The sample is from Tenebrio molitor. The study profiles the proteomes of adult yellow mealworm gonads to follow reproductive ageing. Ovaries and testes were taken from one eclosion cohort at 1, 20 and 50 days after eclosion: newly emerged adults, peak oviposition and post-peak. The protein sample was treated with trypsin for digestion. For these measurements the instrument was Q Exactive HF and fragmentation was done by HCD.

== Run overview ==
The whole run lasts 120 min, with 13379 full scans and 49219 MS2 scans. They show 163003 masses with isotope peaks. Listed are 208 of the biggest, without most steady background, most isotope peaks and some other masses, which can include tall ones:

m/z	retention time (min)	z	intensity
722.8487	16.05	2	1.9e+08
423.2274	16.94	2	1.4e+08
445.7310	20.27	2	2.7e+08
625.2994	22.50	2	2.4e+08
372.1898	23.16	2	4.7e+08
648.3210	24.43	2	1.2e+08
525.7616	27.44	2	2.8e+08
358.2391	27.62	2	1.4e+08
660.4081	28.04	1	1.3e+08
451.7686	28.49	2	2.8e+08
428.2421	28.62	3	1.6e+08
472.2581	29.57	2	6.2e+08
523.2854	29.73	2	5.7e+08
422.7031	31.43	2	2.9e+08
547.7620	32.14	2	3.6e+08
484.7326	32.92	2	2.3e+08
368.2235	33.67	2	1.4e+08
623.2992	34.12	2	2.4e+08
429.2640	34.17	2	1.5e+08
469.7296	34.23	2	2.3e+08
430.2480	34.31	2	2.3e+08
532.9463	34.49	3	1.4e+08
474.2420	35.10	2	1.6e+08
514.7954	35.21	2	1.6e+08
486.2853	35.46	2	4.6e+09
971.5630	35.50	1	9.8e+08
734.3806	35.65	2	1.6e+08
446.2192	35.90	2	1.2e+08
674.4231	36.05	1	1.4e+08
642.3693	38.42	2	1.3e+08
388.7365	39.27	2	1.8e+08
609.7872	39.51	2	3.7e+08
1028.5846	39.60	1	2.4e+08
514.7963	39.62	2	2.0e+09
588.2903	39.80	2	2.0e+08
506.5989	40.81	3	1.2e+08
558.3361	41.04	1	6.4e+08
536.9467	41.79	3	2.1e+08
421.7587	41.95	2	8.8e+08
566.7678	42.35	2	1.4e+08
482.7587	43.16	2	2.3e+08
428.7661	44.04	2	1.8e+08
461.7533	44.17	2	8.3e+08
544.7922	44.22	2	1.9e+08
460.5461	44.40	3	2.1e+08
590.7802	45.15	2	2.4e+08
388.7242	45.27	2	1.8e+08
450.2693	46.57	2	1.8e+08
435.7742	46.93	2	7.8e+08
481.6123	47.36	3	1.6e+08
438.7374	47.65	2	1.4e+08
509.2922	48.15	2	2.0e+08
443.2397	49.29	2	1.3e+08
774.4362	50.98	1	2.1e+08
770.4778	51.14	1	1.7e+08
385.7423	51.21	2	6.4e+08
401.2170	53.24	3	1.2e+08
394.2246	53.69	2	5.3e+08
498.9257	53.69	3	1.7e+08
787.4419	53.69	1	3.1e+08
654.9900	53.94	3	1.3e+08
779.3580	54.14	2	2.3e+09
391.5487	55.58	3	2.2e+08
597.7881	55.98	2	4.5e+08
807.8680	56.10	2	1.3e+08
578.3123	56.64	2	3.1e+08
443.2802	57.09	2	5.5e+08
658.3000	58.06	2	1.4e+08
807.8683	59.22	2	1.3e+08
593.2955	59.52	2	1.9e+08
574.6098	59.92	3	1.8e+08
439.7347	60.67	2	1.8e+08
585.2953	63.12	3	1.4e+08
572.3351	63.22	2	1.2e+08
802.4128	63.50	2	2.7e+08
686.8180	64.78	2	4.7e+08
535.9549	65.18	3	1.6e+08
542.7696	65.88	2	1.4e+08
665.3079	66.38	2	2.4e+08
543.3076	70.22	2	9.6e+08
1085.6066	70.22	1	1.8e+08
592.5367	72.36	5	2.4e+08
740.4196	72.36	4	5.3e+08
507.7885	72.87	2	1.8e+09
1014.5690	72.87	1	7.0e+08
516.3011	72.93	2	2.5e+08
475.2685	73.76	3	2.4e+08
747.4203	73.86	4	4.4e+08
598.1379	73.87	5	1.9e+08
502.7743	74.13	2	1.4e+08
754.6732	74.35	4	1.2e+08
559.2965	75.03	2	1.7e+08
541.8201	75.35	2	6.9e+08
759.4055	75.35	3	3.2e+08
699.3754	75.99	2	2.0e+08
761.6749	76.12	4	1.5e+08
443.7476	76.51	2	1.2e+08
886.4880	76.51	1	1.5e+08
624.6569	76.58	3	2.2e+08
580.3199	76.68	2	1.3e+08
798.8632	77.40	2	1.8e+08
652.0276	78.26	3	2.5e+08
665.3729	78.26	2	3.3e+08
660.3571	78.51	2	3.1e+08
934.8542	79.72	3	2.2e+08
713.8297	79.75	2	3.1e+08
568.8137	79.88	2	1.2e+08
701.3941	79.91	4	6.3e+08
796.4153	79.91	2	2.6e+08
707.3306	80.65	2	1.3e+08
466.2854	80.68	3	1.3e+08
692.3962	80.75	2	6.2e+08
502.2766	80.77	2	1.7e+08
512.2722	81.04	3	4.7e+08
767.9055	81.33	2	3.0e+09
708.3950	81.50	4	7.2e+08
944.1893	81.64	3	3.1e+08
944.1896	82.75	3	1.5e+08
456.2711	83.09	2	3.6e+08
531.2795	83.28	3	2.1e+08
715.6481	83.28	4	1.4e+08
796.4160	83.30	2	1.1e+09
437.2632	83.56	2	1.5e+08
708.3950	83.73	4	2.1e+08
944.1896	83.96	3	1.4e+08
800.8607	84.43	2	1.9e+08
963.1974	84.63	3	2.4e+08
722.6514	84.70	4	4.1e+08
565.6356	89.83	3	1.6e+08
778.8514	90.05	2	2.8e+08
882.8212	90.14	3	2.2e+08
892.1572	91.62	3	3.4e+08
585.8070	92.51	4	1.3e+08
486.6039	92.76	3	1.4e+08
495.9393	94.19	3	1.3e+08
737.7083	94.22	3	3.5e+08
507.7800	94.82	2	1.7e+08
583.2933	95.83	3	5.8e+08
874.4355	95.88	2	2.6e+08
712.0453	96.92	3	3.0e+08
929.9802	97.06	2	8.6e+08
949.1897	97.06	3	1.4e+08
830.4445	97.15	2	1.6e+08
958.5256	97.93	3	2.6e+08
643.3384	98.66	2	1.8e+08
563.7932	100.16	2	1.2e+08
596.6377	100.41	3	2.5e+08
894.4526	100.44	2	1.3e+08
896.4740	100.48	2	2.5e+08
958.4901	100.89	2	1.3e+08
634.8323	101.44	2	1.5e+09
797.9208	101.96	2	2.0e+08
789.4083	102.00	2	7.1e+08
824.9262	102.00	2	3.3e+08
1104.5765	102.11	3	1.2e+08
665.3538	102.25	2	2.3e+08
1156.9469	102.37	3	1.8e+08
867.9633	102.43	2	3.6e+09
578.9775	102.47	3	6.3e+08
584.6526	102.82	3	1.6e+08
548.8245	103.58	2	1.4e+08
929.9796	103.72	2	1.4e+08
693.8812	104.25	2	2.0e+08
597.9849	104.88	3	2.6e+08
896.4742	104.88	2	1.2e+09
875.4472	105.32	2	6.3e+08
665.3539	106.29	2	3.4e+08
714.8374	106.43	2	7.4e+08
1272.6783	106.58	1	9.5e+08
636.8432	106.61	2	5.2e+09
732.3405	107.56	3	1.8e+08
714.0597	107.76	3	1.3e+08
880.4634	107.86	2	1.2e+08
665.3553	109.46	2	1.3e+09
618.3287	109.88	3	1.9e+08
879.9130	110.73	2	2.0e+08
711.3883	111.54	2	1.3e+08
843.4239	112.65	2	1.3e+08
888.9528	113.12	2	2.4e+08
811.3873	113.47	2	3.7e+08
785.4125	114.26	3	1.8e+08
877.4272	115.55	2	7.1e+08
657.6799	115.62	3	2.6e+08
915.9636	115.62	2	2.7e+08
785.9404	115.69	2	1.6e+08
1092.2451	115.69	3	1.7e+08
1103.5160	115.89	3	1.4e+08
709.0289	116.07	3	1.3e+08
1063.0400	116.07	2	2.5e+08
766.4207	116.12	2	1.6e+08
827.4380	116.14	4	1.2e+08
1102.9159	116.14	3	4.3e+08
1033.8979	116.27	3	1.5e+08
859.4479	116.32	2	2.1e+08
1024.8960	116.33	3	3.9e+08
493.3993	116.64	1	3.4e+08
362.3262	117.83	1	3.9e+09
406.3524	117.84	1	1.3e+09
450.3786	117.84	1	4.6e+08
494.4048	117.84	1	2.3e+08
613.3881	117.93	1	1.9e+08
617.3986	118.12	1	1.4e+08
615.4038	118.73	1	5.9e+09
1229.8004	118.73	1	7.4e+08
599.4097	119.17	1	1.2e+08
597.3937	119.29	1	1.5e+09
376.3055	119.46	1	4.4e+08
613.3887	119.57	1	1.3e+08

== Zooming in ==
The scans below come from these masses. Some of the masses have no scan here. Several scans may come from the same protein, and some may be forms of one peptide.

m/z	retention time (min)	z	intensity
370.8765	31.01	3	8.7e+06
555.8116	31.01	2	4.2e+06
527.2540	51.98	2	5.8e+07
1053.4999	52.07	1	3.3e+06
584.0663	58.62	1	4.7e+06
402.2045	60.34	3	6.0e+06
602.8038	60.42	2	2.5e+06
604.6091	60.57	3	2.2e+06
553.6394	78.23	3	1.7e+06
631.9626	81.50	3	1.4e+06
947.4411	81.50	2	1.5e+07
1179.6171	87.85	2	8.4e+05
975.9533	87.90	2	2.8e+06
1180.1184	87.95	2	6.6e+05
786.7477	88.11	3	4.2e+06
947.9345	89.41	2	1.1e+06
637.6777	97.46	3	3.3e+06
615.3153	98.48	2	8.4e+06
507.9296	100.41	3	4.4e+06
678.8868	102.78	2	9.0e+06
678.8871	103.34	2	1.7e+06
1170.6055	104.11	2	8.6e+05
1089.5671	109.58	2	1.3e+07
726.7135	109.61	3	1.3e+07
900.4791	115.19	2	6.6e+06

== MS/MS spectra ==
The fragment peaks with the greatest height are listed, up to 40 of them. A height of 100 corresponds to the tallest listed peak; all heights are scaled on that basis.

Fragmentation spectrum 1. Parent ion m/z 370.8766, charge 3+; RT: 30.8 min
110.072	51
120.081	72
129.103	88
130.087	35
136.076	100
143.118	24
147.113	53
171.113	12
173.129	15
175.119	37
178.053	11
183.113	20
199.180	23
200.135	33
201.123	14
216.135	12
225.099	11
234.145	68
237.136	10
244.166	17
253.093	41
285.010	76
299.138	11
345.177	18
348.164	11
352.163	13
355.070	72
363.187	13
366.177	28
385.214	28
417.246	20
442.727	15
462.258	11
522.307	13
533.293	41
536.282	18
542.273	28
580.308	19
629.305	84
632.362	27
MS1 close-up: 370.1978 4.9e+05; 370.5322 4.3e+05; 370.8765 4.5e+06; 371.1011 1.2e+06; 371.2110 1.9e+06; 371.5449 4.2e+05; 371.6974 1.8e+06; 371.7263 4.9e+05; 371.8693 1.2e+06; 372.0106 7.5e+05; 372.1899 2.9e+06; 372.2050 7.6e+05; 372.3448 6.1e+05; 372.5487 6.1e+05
Peak annotations: {"y1": 147.113, "y2": 234.145, "y3": 363.187, "y4": 462.258, "y5": 533.293, "y6": 632.362, "y7++": 385.214, "y8++": 442.727, "y1-H2O": 129.103, "y1-NH3": 130.087, "y2-H2O": 216.135, "y3-H2O": 345.177, "a2": 199.180, "int(DHV)": 352.163, "int(LDH)": 366.177, "imm(H)": 110.072}
Rank 1: LLDHVAVESK
Certainty: very strong, 99%

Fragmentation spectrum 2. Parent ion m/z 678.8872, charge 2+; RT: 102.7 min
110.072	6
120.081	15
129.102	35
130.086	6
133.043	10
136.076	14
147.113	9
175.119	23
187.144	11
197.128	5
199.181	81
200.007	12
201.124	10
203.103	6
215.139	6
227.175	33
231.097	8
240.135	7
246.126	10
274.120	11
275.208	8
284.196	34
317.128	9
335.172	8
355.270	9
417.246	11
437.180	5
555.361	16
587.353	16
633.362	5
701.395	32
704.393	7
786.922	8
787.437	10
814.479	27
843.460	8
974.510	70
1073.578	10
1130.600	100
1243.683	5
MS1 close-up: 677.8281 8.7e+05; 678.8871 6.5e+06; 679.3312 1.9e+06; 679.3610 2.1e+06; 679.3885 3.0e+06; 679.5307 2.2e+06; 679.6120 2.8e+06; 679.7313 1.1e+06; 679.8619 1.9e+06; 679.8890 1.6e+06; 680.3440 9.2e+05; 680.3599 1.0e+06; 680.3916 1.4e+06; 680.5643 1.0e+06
Peak annotations: {"y1": 175.119, "y3": 417.246, "y5": 587.353, "y6": 701.395, "y7": 814.479, "y8": 974.510, "y9": 1073.578, "y10": 1130.600, "y11": 1243.683, "b2": 227.175, "b3": 284.196, "a2": 199.181, "int(C[Carbamidomethyl]L-CO)": 246.126, "int(C[Carbamidomethyl]L)": 274.120, "int(GVC[Carbamidomethyl])": 317.128, "imm(C(cam))": 133.043}
Rank 1: IIGVC[Carbamidomethyl]LNGILER
Certainty: very strong, 99%

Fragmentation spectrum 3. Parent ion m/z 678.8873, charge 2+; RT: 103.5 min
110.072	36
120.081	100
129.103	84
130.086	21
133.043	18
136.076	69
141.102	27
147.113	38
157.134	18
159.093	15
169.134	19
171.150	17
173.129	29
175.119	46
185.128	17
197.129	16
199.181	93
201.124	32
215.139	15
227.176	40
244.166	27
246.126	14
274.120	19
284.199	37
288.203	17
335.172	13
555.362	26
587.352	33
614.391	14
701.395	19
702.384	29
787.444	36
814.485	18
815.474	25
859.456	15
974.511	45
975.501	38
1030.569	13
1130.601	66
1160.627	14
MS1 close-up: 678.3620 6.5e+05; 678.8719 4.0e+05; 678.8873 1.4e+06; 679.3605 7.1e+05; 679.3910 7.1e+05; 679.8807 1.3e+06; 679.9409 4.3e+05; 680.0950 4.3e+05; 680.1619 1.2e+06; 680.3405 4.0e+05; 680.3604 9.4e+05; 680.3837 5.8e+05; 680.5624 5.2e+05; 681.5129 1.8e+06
Same precursor as scan 2. Recurring here: that scan's b2, b3, y1, y5, y6, y7, y8 and y10.
Peak annotations: {"y1": 175.119, "y5": 587.352, "y6": 701.395, "y7": 814.485, "y8": 974.511, "y10": 1130.601, "b2": 227.176, "b3": 284.199, "a2": 199.181, "imm(C(cam))": 133.043}
Rank 1: IIGVC[Carbamidomethyl]LNGILER
Certainty: very strong, 99%

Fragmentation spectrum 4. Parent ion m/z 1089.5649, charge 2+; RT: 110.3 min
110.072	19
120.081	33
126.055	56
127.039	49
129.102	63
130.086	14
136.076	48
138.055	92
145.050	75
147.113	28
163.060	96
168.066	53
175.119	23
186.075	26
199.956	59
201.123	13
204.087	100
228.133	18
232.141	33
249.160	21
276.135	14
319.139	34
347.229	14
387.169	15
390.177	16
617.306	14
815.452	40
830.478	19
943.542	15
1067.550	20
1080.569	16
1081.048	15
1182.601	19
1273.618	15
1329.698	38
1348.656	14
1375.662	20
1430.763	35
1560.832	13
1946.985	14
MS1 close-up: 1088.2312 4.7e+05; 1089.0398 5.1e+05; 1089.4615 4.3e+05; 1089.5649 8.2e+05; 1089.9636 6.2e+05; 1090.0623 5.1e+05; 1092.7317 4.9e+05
Peak annotations: {"y1": 175.119, "y2": 232.141, "y8": 830.478, "b11": 1348.656, "b17": 1946.985, "p-H2O++": 1080.569, "p-NH3++": 1081.048, "imm(F)": 120.081}
Rank 1: TFFIRDEPINDSIGLLDGR
Certainty: weak, 60%

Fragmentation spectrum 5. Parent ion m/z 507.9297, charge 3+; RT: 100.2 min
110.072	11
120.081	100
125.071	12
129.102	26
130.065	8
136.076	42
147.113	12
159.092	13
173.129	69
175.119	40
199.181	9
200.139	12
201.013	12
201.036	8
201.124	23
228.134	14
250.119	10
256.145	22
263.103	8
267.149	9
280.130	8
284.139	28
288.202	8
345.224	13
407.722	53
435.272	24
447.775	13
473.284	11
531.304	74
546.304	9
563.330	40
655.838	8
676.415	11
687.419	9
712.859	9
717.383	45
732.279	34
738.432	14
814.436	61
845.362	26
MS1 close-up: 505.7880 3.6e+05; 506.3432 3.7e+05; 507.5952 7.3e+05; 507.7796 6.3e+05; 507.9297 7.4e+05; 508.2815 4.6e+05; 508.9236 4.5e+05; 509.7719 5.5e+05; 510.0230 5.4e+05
Peak annotations: {"y1": 175.119, "y2": 288.202, "y3": 435.272, "y4": 563.330, "y5": 676.415, "b6": 732.279, "b7": 845.362, "y4-NH3": 546.304, "imm(F)": 120.081}
Rank 1: DSDREELLQFLR with an M+1 precursor
Certainty: very strong, 99%

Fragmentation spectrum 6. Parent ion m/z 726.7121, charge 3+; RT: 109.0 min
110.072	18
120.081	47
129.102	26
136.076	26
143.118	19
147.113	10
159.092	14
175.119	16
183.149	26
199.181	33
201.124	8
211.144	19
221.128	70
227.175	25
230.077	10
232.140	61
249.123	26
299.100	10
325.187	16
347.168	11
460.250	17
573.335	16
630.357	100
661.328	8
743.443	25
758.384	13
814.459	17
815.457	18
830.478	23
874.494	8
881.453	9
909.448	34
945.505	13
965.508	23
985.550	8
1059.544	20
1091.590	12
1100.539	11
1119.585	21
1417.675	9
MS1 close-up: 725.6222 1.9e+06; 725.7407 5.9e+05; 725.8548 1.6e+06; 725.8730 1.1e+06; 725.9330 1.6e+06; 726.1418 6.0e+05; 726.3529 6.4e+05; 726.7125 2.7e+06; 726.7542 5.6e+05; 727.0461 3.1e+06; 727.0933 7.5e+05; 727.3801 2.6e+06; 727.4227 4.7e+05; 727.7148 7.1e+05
Peak annotations: {"y1": 175.119, "y2": 232.140, "y3": 347.168, "y4": 460.250, "y5": 573.335, "y6": 630.357, "y7": 743.443, "y8": 830.478, "y9": 945.505, "y10": 1059.544, "y17++": 965.508, "b2": 249.123, "b7": 909.448, "b9": 1119.585, "b12-H2O": 1417.675, "a2": 221.128, "a7": 881.453, "a9": 1091.590, "int(PI-CO)": 183.149, "int(LL-CO)": 199.181, "int(SI)": 201.124, "int(PI)": 211.144, "int(LL)": 227.175, "int(ND)": 230.077, "int(PIN)": 325.187, "imm(F)": 120.081}
Rank 1: TFFIRDEPINDSIGLLDGR
Certainty: very strong, 99%

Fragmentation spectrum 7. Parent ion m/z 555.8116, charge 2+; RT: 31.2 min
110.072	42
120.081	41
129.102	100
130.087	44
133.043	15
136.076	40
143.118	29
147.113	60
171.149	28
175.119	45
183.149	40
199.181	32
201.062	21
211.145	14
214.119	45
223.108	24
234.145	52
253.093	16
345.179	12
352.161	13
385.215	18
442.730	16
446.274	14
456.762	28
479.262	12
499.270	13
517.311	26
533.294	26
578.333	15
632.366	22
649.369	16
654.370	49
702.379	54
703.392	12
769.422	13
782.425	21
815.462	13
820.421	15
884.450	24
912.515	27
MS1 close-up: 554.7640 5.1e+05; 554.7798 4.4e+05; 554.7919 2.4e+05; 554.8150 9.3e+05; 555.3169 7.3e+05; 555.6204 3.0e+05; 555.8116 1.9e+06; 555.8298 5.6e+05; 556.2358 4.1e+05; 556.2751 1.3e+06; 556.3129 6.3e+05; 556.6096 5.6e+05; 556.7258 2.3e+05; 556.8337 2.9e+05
The same neutral mass as scan 1, in a different charge state and at about the same time. Shared peaks include scan 1's y1, y2, y5, y6, y7++ and y8++.
Peak annotations: {"y1": 147.113, "y2": 234.145, "y5": 533.294, "y6": 632.366, "y7": 769.422, "y7++": 385.215, "y8": 884.450, "y8++": 442.730, "y9++": 499.270, "b4": 479.262, "b5": 578.333, "b6": 649.369, "y1-H2O": 129.102, "y1-NH3": 130.087, "y3-H2O": 345.179, "a2": 199.181, "int(DHV)": 352.161, "imm(H)": 110.072}
Rank 1: LLDHVAVESK
Certainty: very strong, 99%

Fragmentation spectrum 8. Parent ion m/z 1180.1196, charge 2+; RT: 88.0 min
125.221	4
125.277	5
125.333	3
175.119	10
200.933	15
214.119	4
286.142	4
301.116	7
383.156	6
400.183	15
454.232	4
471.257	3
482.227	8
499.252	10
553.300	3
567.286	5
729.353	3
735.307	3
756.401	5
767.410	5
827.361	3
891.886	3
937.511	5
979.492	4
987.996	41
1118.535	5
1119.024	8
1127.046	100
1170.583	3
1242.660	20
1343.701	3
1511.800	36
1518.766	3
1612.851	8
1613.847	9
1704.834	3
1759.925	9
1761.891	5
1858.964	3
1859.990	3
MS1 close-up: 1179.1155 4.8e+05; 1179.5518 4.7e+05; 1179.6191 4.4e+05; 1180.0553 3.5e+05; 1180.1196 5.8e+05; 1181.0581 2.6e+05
Peak annotations: {"y1": 175.119, "y4": 567.286, "y6": 767.410, "y8": 937.511, "y11": 1242.660, "y12": 1343.701, "y14": 1511.800, "y14++": 756.401, "y15": 1612.851, "y16": 1759.925, "y17": 1858.964, "b2": 214.119, "b4": 400.183, "b5": 499.252, "b4-NH3": 383.156, "b5-NH3": 482.227, "a5": 471.257, "int(GEV)": 286.142, "int(NGE)": 301.116, "y15 13C": 1613.847}
Rank 1: VNGEVVFTPATPHAAVTVYTQR with an M+2 precursor
Certainty: very strong, 99%

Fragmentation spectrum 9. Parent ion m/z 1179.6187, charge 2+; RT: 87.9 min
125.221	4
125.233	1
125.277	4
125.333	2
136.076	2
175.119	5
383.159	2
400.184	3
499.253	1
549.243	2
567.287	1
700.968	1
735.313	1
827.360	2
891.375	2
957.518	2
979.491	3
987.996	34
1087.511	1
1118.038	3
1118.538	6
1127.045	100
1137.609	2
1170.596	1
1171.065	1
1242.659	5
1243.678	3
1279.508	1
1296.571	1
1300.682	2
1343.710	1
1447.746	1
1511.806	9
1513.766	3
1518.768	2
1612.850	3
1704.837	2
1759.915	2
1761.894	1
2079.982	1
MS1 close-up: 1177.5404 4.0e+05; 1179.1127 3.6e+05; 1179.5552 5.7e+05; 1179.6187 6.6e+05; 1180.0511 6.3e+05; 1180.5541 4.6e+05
Peak annotations: {"y1": 175.119, "y4": 567.287, "y11": 1242.659, "y12": 1343.710, "y14": 1511.806, "y15": 1612.850, "y16": 1759.915, "b4": 400.184, "b5": 499.253, "b4-NH3": 383.159, "p-NH3++": 1170.596, "imm(Y)": 136.076}
Rank 1: VNGEVVFTPATPHAAVTVYTQR with an M+1 precursor
Certainty: strong, 90%

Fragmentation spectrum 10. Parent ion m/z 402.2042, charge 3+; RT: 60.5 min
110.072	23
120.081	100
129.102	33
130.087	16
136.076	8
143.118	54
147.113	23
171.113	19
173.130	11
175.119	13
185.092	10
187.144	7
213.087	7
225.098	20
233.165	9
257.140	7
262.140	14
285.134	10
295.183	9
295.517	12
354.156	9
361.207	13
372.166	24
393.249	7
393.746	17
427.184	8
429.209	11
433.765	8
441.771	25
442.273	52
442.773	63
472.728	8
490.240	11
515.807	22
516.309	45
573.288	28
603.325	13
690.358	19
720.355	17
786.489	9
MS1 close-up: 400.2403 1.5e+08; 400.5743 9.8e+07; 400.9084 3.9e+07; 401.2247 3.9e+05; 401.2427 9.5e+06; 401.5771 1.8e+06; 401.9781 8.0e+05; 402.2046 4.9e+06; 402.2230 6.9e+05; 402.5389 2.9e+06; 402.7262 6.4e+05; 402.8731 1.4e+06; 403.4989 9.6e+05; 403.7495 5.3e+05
Peak annotations: {"y1": 147.113, "y2": 262.140, "y3": 361.207, "y5": 573.288, "y6": 720.355, "y7++": 429.209, "y8++": 472.728, "y1-H2O": 129.102, "y1-NH3": 130.087, "a2": 233.165, "int(FSH-H2O)": 354.156, "int(FSH)": 372.166, "int(PDVD)": 427.184, "imm(H)": 110.072, "imm(F)": 120.081}
Rank 1: IFSHFPDVDK
Certainty: very strong, 99%

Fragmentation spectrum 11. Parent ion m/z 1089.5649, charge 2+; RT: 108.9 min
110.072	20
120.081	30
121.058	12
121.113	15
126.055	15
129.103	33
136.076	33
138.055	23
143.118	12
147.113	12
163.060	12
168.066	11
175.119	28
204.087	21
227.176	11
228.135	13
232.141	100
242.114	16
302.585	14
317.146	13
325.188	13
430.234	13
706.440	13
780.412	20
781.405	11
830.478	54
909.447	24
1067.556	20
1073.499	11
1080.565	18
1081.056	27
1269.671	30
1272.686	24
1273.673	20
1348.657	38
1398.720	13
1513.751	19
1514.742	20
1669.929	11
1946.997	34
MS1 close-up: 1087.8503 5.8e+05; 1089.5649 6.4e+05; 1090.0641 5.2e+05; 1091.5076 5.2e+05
The same neutral mass as scan 6, in a different charge state and at about the same time. The peaks in common include scan 6's b7, y1, y2 and y8.
Peak annotations: {"y1": 175.119, "y2": 232.141, "y8": 830.478, "y12": 1269.671, "y13": 1398.720, "y14": 1513.751, "b6": 780.412, "b7": 909.447, "b11": 1348.657, "b17": 1946.997, "p-H2O++": 1080.565, "p-NH3++": 1081.056, "int(LL)": 227.176, "int(IN)": 228.135, "int(PIN)": 325.188, "imm(F)": 120.081, "y14 13C": 1514.742}
Rank 1: TFFIRDEPINDSIGLLDGR
Certainty: strong, 90%

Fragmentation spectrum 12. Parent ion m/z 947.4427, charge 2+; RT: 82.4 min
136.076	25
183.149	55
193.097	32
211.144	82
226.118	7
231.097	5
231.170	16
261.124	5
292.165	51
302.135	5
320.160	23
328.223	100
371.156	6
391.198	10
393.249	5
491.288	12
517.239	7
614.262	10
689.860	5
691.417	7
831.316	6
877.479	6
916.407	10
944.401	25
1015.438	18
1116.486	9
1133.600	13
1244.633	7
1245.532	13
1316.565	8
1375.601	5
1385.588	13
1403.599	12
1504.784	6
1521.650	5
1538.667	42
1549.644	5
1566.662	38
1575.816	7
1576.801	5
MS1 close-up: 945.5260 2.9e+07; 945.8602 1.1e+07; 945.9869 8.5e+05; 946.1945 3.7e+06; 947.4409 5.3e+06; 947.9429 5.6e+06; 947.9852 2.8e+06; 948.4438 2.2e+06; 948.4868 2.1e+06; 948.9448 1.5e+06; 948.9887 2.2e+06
Peak annotations: {"y2": 231.170, "y3": 328.223, "y4": 491.288, "b5": 614.262, "b7": 831.316, "b8": 944.401, "b9": 1015.438, "b10": 1116.486, "b11": 1245.532, "b12": 1316.565, "b13": 1403.599, "b14": 1566.662, "b13-H2O": 1385.588, "b14-NH3": 1549.644, "a8": 916.407, "a13": 1375.601, "a14": 1538.667, "int(PL-CO)": 183.149, "int(PL)": 211.144, "int(TE)": 231.097, "int(YP)": 261.124, "int(ATE)": 302.135, "imm(Y)": 136.076}
Rank 1: NRDNNC[Carbamidomethyl]GIATEASYPLV
Certainty: very strong, 99%

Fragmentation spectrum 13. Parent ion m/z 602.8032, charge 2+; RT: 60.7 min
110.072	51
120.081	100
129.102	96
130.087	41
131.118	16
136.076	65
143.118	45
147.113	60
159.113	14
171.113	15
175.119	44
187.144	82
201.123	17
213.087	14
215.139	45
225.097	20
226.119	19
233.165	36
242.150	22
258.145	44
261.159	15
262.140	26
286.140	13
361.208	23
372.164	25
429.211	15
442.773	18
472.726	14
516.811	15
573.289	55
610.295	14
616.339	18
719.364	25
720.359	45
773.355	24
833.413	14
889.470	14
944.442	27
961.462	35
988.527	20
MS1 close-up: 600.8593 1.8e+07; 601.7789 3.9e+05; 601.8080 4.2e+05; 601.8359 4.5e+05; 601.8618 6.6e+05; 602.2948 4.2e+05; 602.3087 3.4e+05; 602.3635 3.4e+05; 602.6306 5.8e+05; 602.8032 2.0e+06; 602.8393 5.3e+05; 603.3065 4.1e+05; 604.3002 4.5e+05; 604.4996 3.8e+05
Same neutral mass as scan 10, at another charge and at about the same time. The peaks in common include scan 10's y1, y2, y3, y5, y6, y7++ and y8++.
Peak annotations: {"y1": 147.113, "y2": 262.140, "y3": 361.208, "y5": 573.289, "y6": 720.359, "y7++": 429.211, "y8": 944.442, "y8++": 472.726, "b2": 261.159, "y1-H2O": 129.102, "y1-NH3": 130.087, "a2": 233.165, "int(FSH)": 372.164, "imm(H)": 110.072, "imm(F)": 120.081}
Rank 1: IFSHFPDVDK
Certainty: very strong, 99%

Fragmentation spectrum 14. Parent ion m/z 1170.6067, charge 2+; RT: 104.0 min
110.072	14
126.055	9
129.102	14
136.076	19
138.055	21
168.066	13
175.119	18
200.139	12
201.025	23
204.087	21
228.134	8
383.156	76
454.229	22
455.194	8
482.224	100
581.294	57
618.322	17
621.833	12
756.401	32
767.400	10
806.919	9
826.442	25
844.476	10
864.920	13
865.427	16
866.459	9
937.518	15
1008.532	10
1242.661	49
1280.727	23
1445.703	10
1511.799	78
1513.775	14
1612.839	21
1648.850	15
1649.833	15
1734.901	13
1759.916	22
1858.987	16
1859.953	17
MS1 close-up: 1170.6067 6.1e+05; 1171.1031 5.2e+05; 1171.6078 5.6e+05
Peak annotations: {"y1": 175.119, "y6": 767.400, "y8": 937.518, "y11": 1242.661, "y11++": 621.833, "y14": 1511.799, "y14++": 756.401, "y15": 1612.839, "y15++": 806.919, "y16": 1759.916, "y17": 1858.987, "b4": 383.156, "b5": 482.224, "b6": 581.294, "a5": 454.229, "imm(H)": 110.072, "imm(Y)": 136.076}
Rank 1: VN[Ammonia-loss]GEVVFTPATPHAAVTVYTQR
Certainty: moderate, 70%

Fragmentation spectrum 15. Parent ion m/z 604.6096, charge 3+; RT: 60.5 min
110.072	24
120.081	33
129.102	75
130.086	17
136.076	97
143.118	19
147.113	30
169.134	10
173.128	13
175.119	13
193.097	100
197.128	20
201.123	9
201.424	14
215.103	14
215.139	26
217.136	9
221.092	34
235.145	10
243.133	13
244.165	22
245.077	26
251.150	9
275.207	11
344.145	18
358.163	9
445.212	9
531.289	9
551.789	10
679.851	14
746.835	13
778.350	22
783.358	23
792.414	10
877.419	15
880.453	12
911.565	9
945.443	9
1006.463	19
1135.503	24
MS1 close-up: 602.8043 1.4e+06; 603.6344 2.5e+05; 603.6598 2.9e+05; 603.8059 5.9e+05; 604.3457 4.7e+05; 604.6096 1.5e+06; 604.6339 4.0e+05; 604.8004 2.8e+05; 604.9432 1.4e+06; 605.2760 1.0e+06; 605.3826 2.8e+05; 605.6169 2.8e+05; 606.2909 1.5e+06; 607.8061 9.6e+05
Peak annotations: {"y1": 147.113, "y2": 275.207, "y6": 778.350, "y7": 877.419, "y8": 1006.463, "y9": 1135.503, "y12++": 746.835, "b2": 221.092, "y1-H2O": 129.102, "y1-NH3": 130.086, "a2": 193.097, "int(VD)": 215.103, "int(EI-CO)": 215.139, "int(EI)": 243.133, "int(DE)": 245.077, "int(VDE)": 344.145, "int(DEI)": 358.163, "imm(Y)": 136.076}
Rank 1: GYVDEIEEVNC[Carbamidomethyl]NDKK
Certainty: very strong, 99%

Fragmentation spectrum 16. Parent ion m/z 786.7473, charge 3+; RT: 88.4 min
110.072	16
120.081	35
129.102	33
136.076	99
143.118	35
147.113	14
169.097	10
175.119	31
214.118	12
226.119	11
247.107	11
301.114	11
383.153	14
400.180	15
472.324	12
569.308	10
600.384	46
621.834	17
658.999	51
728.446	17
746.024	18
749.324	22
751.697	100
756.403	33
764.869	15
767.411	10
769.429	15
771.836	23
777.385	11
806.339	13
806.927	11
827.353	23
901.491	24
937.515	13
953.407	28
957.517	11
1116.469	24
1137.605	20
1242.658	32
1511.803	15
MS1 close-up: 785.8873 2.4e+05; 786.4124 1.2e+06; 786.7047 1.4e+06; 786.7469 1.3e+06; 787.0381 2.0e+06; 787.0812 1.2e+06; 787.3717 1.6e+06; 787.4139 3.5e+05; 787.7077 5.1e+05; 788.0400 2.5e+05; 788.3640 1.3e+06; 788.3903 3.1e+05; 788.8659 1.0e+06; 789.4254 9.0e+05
Peak annotations: {"y1": 175.119, "y6": 767.411, "y8": 937.515, "y11": 1242.658, "y11++": 621.834, "y14": 1511.803, "y14++": 756.403, "y15++": 806.927, "b2": 214.118, "b4": 400.180, "b4-NH3": 383.153, "int(NGE)": 301.114, "imm(H)": 110.072, "imm(F)": 120.081, "imm(Y)": 136.076}
Rank 1: VNGEVVFTPATPHAAVTVYTQR with an M+1 precursor
Certainty: strong, 90%

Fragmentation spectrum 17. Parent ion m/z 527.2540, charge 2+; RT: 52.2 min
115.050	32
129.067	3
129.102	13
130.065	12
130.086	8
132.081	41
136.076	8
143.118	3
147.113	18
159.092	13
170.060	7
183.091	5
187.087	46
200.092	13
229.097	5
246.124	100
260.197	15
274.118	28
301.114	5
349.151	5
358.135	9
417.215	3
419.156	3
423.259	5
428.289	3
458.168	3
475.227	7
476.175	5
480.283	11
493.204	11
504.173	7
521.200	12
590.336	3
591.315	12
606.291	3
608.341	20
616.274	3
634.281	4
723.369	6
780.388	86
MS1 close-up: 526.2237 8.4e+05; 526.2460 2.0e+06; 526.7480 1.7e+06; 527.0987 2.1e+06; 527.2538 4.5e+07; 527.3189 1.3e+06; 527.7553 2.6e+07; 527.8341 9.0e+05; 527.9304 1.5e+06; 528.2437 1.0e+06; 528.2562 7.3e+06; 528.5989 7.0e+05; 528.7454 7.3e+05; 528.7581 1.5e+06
Peak annotations: {"y1": 147.113, "y2": 260.197, "y3": 423.259, "y4": 480.283, "y5": 608.341, "y6": 723.369, "y7": 780.388, "b2": 274.118, "y1-H2O": 129.102, "y1-NH3": 130.086, "y5-NH3": 591.315, "y8-NH3++": 475.227, "a2": 246.124, "int(GDQ)": 301.114, "int(QGY)": 349.151, "int(GDQG)": 358.135, "imm(Y)": 136.076, "imm(W)": 159.092}
Rank 1: SWGDQGYIK
Certainty: very strong, 99%

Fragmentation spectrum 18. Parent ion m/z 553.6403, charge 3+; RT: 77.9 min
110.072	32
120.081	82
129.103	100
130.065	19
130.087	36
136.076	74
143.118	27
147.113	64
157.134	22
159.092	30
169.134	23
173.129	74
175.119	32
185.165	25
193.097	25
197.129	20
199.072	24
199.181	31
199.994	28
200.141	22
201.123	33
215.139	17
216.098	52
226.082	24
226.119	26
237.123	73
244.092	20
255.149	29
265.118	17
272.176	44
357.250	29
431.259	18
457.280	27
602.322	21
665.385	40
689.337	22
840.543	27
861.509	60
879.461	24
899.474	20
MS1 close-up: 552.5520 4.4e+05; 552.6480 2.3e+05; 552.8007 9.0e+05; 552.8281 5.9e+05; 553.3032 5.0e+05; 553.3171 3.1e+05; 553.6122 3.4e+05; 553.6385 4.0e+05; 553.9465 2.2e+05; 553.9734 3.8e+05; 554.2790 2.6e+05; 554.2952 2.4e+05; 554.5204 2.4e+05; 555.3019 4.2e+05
Peak annotations: {"y1": 147.113, "y4": 457.280, "y6": 665.385, "y1-H2O": 129.103, "y1-NH3": 130.087, "a2": 272.176, "imm(H)": 110.072, "imm(W)": 159.092}
Rank 1: WLPQQDILAHPNVK
Certainty: weak, 60%

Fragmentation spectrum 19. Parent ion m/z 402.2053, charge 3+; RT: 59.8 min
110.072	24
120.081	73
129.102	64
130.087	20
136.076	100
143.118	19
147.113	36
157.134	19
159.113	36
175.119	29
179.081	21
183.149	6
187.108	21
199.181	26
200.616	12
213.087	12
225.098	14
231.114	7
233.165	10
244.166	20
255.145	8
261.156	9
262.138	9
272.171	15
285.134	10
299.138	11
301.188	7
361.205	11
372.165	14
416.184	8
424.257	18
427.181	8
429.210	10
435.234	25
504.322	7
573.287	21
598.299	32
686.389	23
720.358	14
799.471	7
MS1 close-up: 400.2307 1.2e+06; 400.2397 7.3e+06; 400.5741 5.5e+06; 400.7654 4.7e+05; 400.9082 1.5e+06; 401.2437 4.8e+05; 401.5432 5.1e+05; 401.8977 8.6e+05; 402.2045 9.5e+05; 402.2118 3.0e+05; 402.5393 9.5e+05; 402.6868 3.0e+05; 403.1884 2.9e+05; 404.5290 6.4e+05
Same neutral mass as scan 13, at another charge. Recurring here: scan 13's b2, y1, y2, y3, y5, y6 and y7++.
Peak annotations: {"y1": 147.113, "y2": 262.138, "y3": 361.205, "y5": 573.287, "y6": 720.358, "y7++": 429.210, "b2": 261.156, "y1-H2O": 129.102, "y1-NH3": 130.087, "a2": 233.165, "int(FSH)": 372.165, "int(PDVD)": 427.181, "imm(H)": 110.072, "imm(F)": 120.081}
Rank 1: IFSHFPDVDK
Certainty: very strong, 99%

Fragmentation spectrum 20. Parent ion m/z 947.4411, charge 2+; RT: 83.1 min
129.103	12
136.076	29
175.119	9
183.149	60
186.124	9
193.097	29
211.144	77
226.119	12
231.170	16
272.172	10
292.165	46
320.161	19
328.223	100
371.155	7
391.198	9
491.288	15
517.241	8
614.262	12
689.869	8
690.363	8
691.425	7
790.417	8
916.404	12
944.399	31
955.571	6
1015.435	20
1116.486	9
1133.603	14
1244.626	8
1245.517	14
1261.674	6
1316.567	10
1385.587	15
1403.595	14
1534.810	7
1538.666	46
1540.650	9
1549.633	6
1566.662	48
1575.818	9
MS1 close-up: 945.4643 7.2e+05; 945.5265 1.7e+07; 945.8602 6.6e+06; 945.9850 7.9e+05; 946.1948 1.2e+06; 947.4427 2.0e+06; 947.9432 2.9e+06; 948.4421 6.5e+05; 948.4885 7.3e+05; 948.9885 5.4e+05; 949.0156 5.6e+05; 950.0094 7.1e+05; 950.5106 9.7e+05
Same precursor as scan 12. Recurring here: scan 12's b10, b11, b12, b13, b14, y2, y3 and y4.
Peak annotations: {"y2": 231.170, "y3": 328.223, "y4": 491.288, "b5": 614.262, "b8": 944.399, "b9": 1015.435, "b10": 1116.486, "b11": 1245.517, "b12": 1316.567, "b13": 1403.595, "b14": 1566.662, "b13-H2O": 1385.587, "b14-NH3": 1549.633, "a8": 916.404, "a14": 1538.666, "int(PL-CO)": 183.149, "int(PL)": 211.144, "imm(Y)": 136.076}
Rank 1: NRDNNC[Carbamidomethyl]GIATEASYPLV
Certainty: very strong, 99%

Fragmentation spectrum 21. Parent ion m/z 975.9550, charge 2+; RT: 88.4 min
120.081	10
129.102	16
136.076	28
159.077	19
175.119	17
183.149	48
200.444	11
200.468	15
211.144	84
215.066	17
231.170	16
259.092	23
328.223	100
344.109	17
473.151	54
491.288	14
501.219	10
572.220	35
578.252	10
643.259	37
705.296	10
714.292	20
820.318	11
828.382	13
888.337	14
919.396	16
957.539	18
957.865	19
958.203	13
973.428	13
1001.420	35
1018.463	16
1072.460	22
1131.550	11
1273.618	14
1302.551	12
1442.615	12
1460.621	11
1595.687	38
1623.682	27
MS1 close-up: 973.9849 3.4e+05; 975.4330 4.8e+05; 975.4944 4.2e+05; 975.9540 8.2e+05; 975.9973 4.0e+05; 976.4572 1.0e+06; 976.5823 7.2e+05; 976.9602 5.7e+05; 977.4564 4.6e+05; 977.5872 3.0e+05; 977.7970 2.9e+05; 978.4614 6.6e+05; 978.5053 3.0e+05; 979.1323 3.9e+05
Peak annotations: {"y2": 231.170, "y3": 328.223, "y4": 491.288, "b7": 888.337, "b8": 1001.420, "b8++": 501.219, "b9": 1072.460, "b11": 1302.551, "b13": 1460.621, "b14": 1623.682, "b10-H2O++": 578.252, "b11-NH3++": 643.259, "b13-H2O": 1442.615, "a8": 973.428, "a14": 1595.687, "imm(Y)": 136.076}
Rank 1: [Carbamidomethyl]-NRDNNC[Carbamidomethyl]GIATEASYPLV
Certainty: very weak, 30%
Also possible: NRD[Carbamidomethyl]NNC[Carbamidomethyl]GIATEASYPLV [very weak, 5%]
The doubt is over which residue is modified.

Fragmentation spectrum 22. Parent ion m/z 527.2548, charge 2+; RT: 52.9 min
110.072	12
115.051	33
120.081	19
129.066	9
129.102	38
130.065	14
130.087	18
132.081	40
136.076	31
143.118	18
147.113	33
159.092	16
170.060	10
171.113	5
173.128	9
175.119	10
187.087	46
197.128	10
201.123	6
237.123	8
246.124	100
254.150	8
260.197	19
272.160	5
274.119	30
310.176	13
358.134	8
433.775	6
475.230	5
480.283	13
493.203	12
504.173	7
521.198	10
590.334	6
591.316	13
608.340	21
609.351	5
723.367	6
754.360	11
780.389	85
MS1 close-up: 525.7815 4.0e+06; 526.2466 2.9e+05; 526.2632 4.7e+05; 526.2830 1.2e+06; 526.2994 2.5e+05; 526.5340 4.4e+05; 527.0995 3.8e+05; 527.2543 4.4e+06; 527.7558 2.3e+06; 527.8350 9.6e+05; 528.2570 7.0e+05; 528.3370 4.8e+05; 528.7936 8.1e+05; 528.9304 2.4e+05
Same precursor as scan 17. Shared peaks include that scan's b2, y1, y2, y4, y5, y6 and y7.
Peak annotations: {"y1": 147.113, "y2": 260.197, "y4": 480.283, "y5": 608.340, "y6": 723.367, "y7": 780.389, "b2": 274.119, "y1-H2O": 129.102, "y1-NH3": 130.087, "y5-NH3": 591.316, "a2": 246.124, "int(GDQG)": 358.134, "imm(Y)": 136.076, "imm(W)": 159.092}
Rank 1: SWGDQGYIK
Certainty: very strong, 99%

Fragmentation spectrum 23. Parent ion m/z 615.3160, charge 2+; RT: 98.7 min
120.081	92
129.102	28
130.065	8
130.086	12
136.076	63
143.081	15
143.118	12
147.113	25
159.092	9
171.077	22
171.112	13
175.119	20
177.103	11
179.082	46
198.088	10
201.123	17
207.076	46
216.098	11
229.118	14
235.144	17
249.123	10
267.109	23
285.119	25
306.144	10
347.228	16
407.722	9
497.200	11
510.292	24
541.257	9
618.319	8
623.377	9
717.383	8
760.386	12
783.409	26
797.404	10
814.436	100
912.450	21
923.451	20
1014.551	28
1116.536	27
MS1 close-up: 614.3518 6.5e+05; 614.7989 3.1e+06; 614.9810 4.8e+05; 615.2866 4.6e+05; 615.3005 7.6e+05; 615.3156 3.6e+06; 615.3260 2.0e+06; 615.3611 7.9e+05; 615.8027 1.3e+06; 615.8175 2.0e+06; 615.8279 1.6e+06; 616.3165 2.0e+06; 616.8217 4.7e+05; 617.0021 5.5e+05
Peak annotations: {"y1": 147.113, "y3": 347.228, "y4": 510.292, "y5": 623.377, "y6": 783.409, "y7": 912.450, "y9": 1116.536, "b2": 171.112, "y1-H2O": 129.102, "y1-NH3": 130.086, "a2": 143.118, "imm(F)": 120.081, "imm(Y)": 136.076}
Rank 1: LGFEC[Carbamidomethyl]IYSLK
Certainty: very strong, 99%

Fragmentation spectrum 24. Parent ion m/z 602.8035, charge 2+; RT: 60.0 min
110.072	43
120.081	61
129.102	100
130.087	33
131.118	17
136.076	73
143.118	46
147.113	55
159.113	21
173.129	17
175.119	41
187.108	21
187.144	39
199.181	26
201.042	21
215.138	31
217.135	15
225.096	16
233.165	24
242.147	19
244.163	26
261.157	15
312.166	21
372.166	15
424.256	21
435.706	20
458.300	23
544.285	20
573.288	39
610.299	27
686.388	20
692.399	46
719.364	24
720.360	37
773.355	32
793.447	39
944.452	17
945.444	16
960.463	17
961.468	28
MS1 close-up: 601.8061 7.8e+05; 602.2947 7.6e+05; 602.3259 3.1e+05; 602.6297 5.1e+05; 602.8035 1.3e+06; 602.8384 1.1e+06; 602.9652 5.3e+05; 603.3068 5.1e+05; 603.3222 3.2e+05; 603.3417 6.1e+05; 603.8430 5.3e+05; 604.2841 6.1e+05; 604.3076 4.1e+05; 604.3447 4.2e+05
Same precursor as scan 13. The peaks in common include scan 13's b2, y1, y5, y6 and y8.
Peak annotations: {"y1": 147.113, "y5": 573.288, "y6": 720.360, "y8": 944.452, "b2": 261.157, "y1-H2O": 129.102, "y1-NH3": 130.087, "a2": 233.165, "int(FSH)": 372.166, "imm(H)": 110.072, "imm(F)": 120.081}
Rank 1: IFSHFPDVDK
Certainty: strong, 90%

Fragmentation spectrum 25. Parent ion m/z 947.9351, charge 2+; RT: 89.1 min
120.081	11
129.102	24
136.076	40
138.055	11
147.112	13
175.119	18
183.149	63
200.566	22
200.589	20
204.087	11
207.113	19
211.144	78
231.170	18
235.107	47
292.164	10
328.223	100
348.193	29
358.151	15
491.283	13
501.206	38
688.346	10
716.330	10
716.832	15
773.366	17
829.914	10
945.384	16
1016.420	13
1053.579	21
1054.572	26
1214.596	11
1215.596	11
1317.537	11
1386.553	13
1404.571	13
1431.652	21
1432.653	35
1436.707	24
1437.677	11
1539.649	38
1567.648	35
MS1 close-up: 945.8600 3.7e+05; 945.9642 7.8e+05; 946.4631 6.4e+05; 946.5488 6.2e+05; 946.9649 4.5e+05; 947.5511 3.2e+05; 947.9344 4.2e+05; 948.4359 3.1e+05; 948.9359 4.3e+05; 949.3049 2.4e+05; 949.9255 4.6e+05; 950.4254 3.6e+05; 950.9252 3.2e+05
Relative to scan 12, this peptide measures about 0.98 Da heavier. The peaks in common include scan 12's y2, y3 and y4. Shifted by that mass: scan 12's b8 to 945.384, b9 to 1016.420, b12 to 1317.537, b13 to 1404.571, b14 to 1567.648.
Peak annotations: {"y2": 231.170, "y3": 328.223, "y4": 491.283, "b4": 501.206, "b8": 945.384, "b9": 1016.420, "b12": 1317.537, "b13": 1404.571, "b14": 1567.648, "b13-H2O": 1386.553, "a14": 1539.649, "imm(Y)": 136.076}
Rank 1: NRDN[Deamidated]NC[Carbamidomethyl]GIATEASYPLV
Certainty: weak, 60%
Also possible: N[Deamidated]RDNNC[Carbamidomethyl]GIATEASYPLV [very weak, 25%]
The doubt is over which residue is modified.

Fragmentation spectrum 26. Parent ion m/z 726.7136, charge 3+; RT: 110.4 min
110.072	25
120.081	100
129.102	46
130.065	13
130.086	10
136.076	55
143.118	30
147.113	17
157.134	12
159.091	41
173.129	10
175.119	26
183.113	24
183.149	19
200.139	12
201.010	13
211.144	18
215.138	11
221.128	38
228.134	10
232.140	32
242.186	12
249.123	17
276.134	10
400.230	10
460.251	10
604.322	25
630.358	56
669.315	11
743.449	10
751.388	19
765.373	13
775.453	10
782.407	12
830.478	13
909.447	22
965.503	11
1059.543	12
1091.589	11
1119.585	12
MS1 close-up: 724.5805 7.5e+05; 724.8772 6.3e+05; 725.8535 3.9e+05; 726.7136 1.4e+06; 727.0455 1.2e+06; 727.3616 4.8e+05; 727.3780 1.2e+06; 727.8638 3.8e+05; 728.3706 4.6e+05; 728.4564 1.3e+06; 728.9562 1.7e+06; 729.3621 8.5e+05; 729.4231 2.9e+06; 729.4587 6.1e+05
Same neutral mass as scan 11, in a different charge state. Recurring here: that scan's b7, y1, y2 and y8.
Peak annotations: {"y1": 175.119, "y2": 232.140, "y4": 460.251, "y6": 630.358, "y7": 743.449, "y8": 830.478, "y10": 1059.543, "y17++": 965.503, "b2": 249.123, "b7": 909.447, "b9": 1119.585, "a2": 221.128, "a9": 1091.589, "int(PI-CO)": 183.149, "int(IN-CO)": 200.139, "int(PI)": 211.144, "int(IN)": 228.134, "imm(F)": 120.081}
Rank 1: TFFIRDEPINDSIGLLDGR
Certainty: very strong, 99%

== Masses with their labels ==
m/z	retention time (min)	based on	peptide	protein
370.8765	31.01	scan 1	LLDHVAVESK	NAT1
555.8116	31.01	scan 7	LLDHVAVESK	NAT1
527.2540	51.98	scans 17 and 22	SWGDQGYIK	C1 family cathepsin L2 (Q7YXL4)
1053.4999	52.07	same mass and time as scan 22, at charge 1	SWGDQGYIK	C1 family cathepsin L2 (Q7YXL4)
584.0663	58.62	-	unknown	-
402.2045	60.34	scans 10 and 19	IFSHFPDVDK	NAT1
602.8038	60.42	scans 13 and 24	IFSHFPDVDK	NAT1
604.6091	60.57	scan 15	GYVDEIEEVNC[Carbamidomethyl]NDKK	NAT1
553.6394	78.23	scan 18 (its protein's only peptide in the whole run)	WLPQQDILAHPNVK (uncertain)	UDP-glucuronosyltransferase (A0A8J6H761), if the peptide is right (rests on one peptide)
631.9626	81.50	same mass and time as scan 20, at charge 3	NRDNNC[Carbamidomethyl]GIATEASYPLV	C1 family cathepsin L2 (Q7YXL4)
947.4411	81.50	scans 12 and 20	NRDNNC[Carbamidomethyl]GIATEASYPLV	C1 family cathepsin L2 (Q7YXL4)
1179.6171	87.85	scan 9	VNGEVVFTPATPHAAVTVYTQR with an M+1 precursor	NAT1
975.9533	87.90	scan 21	[Carbamidomethyl]-NRDNNC[Carbamidomethyl]GIATEASYPLV (only a guess)	C1 family cathepsin L2 (Q7YXL4), if the peptide is right
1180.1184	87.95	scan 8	VNGEVVFTPATPHAAVTVYTQR with an M+2 precursor	NAT1
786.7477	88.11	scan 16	VNGEVVFTPATPHAAVTVYTQR with an M+1 precursor	NAT1
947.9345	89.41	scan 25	NRDN[Deamidated]NC[Carbamidomethyl]GIATEASYPLV (site uncertain)	C1 family cathepsin L2 (Q7YXL4)
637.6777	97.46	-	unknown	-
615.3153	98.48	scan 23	LGFEC[Carbamidomethyl]IYSLK	NAT1
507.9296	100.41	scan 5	DSDREELLQFLR with an M+1 precursor	NAT1
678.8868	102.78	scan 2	IIGVC[Carbamidomethyl]LNGILER	NAT1
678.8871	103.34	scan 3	IIGVC[Carbamidomethyl]LNGILER	NAT1
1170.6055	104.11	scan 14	VN[Ammonia-loss]GEVVFTPATPHAAVTVYTQR (uncertain)	NAT1, if the peptide is right
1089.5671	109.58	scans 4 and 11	TFFIRDEPINDSIGLLDGR	NAT1
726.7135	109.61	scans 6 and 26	TFFIRDEPINDSIGLLDGR	NAT1
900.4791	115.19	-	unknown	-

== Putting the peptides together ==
- Scans 1, 2, 3, 5, 6, 7, 8, 9, 10, 11, 13, 15, 16, 19, 23, 24 and 26: 8 peptides of aralkylamine N-acetyltransferase (NAT1, A0A650BTM7). These scans cover residues 53-83, 111-137, 144-163, 217-226 and 232-253 of its 255 residues. Scans 4 and 14 may belong here too.
- Scans 12, 17, 20, 22 and 25: 2 peptides of C1 family cathepsin L2 (Q7YXL4). These scans cover residues 309-317 and 321-337 of its 337 residues. Scan 21 may belong here too.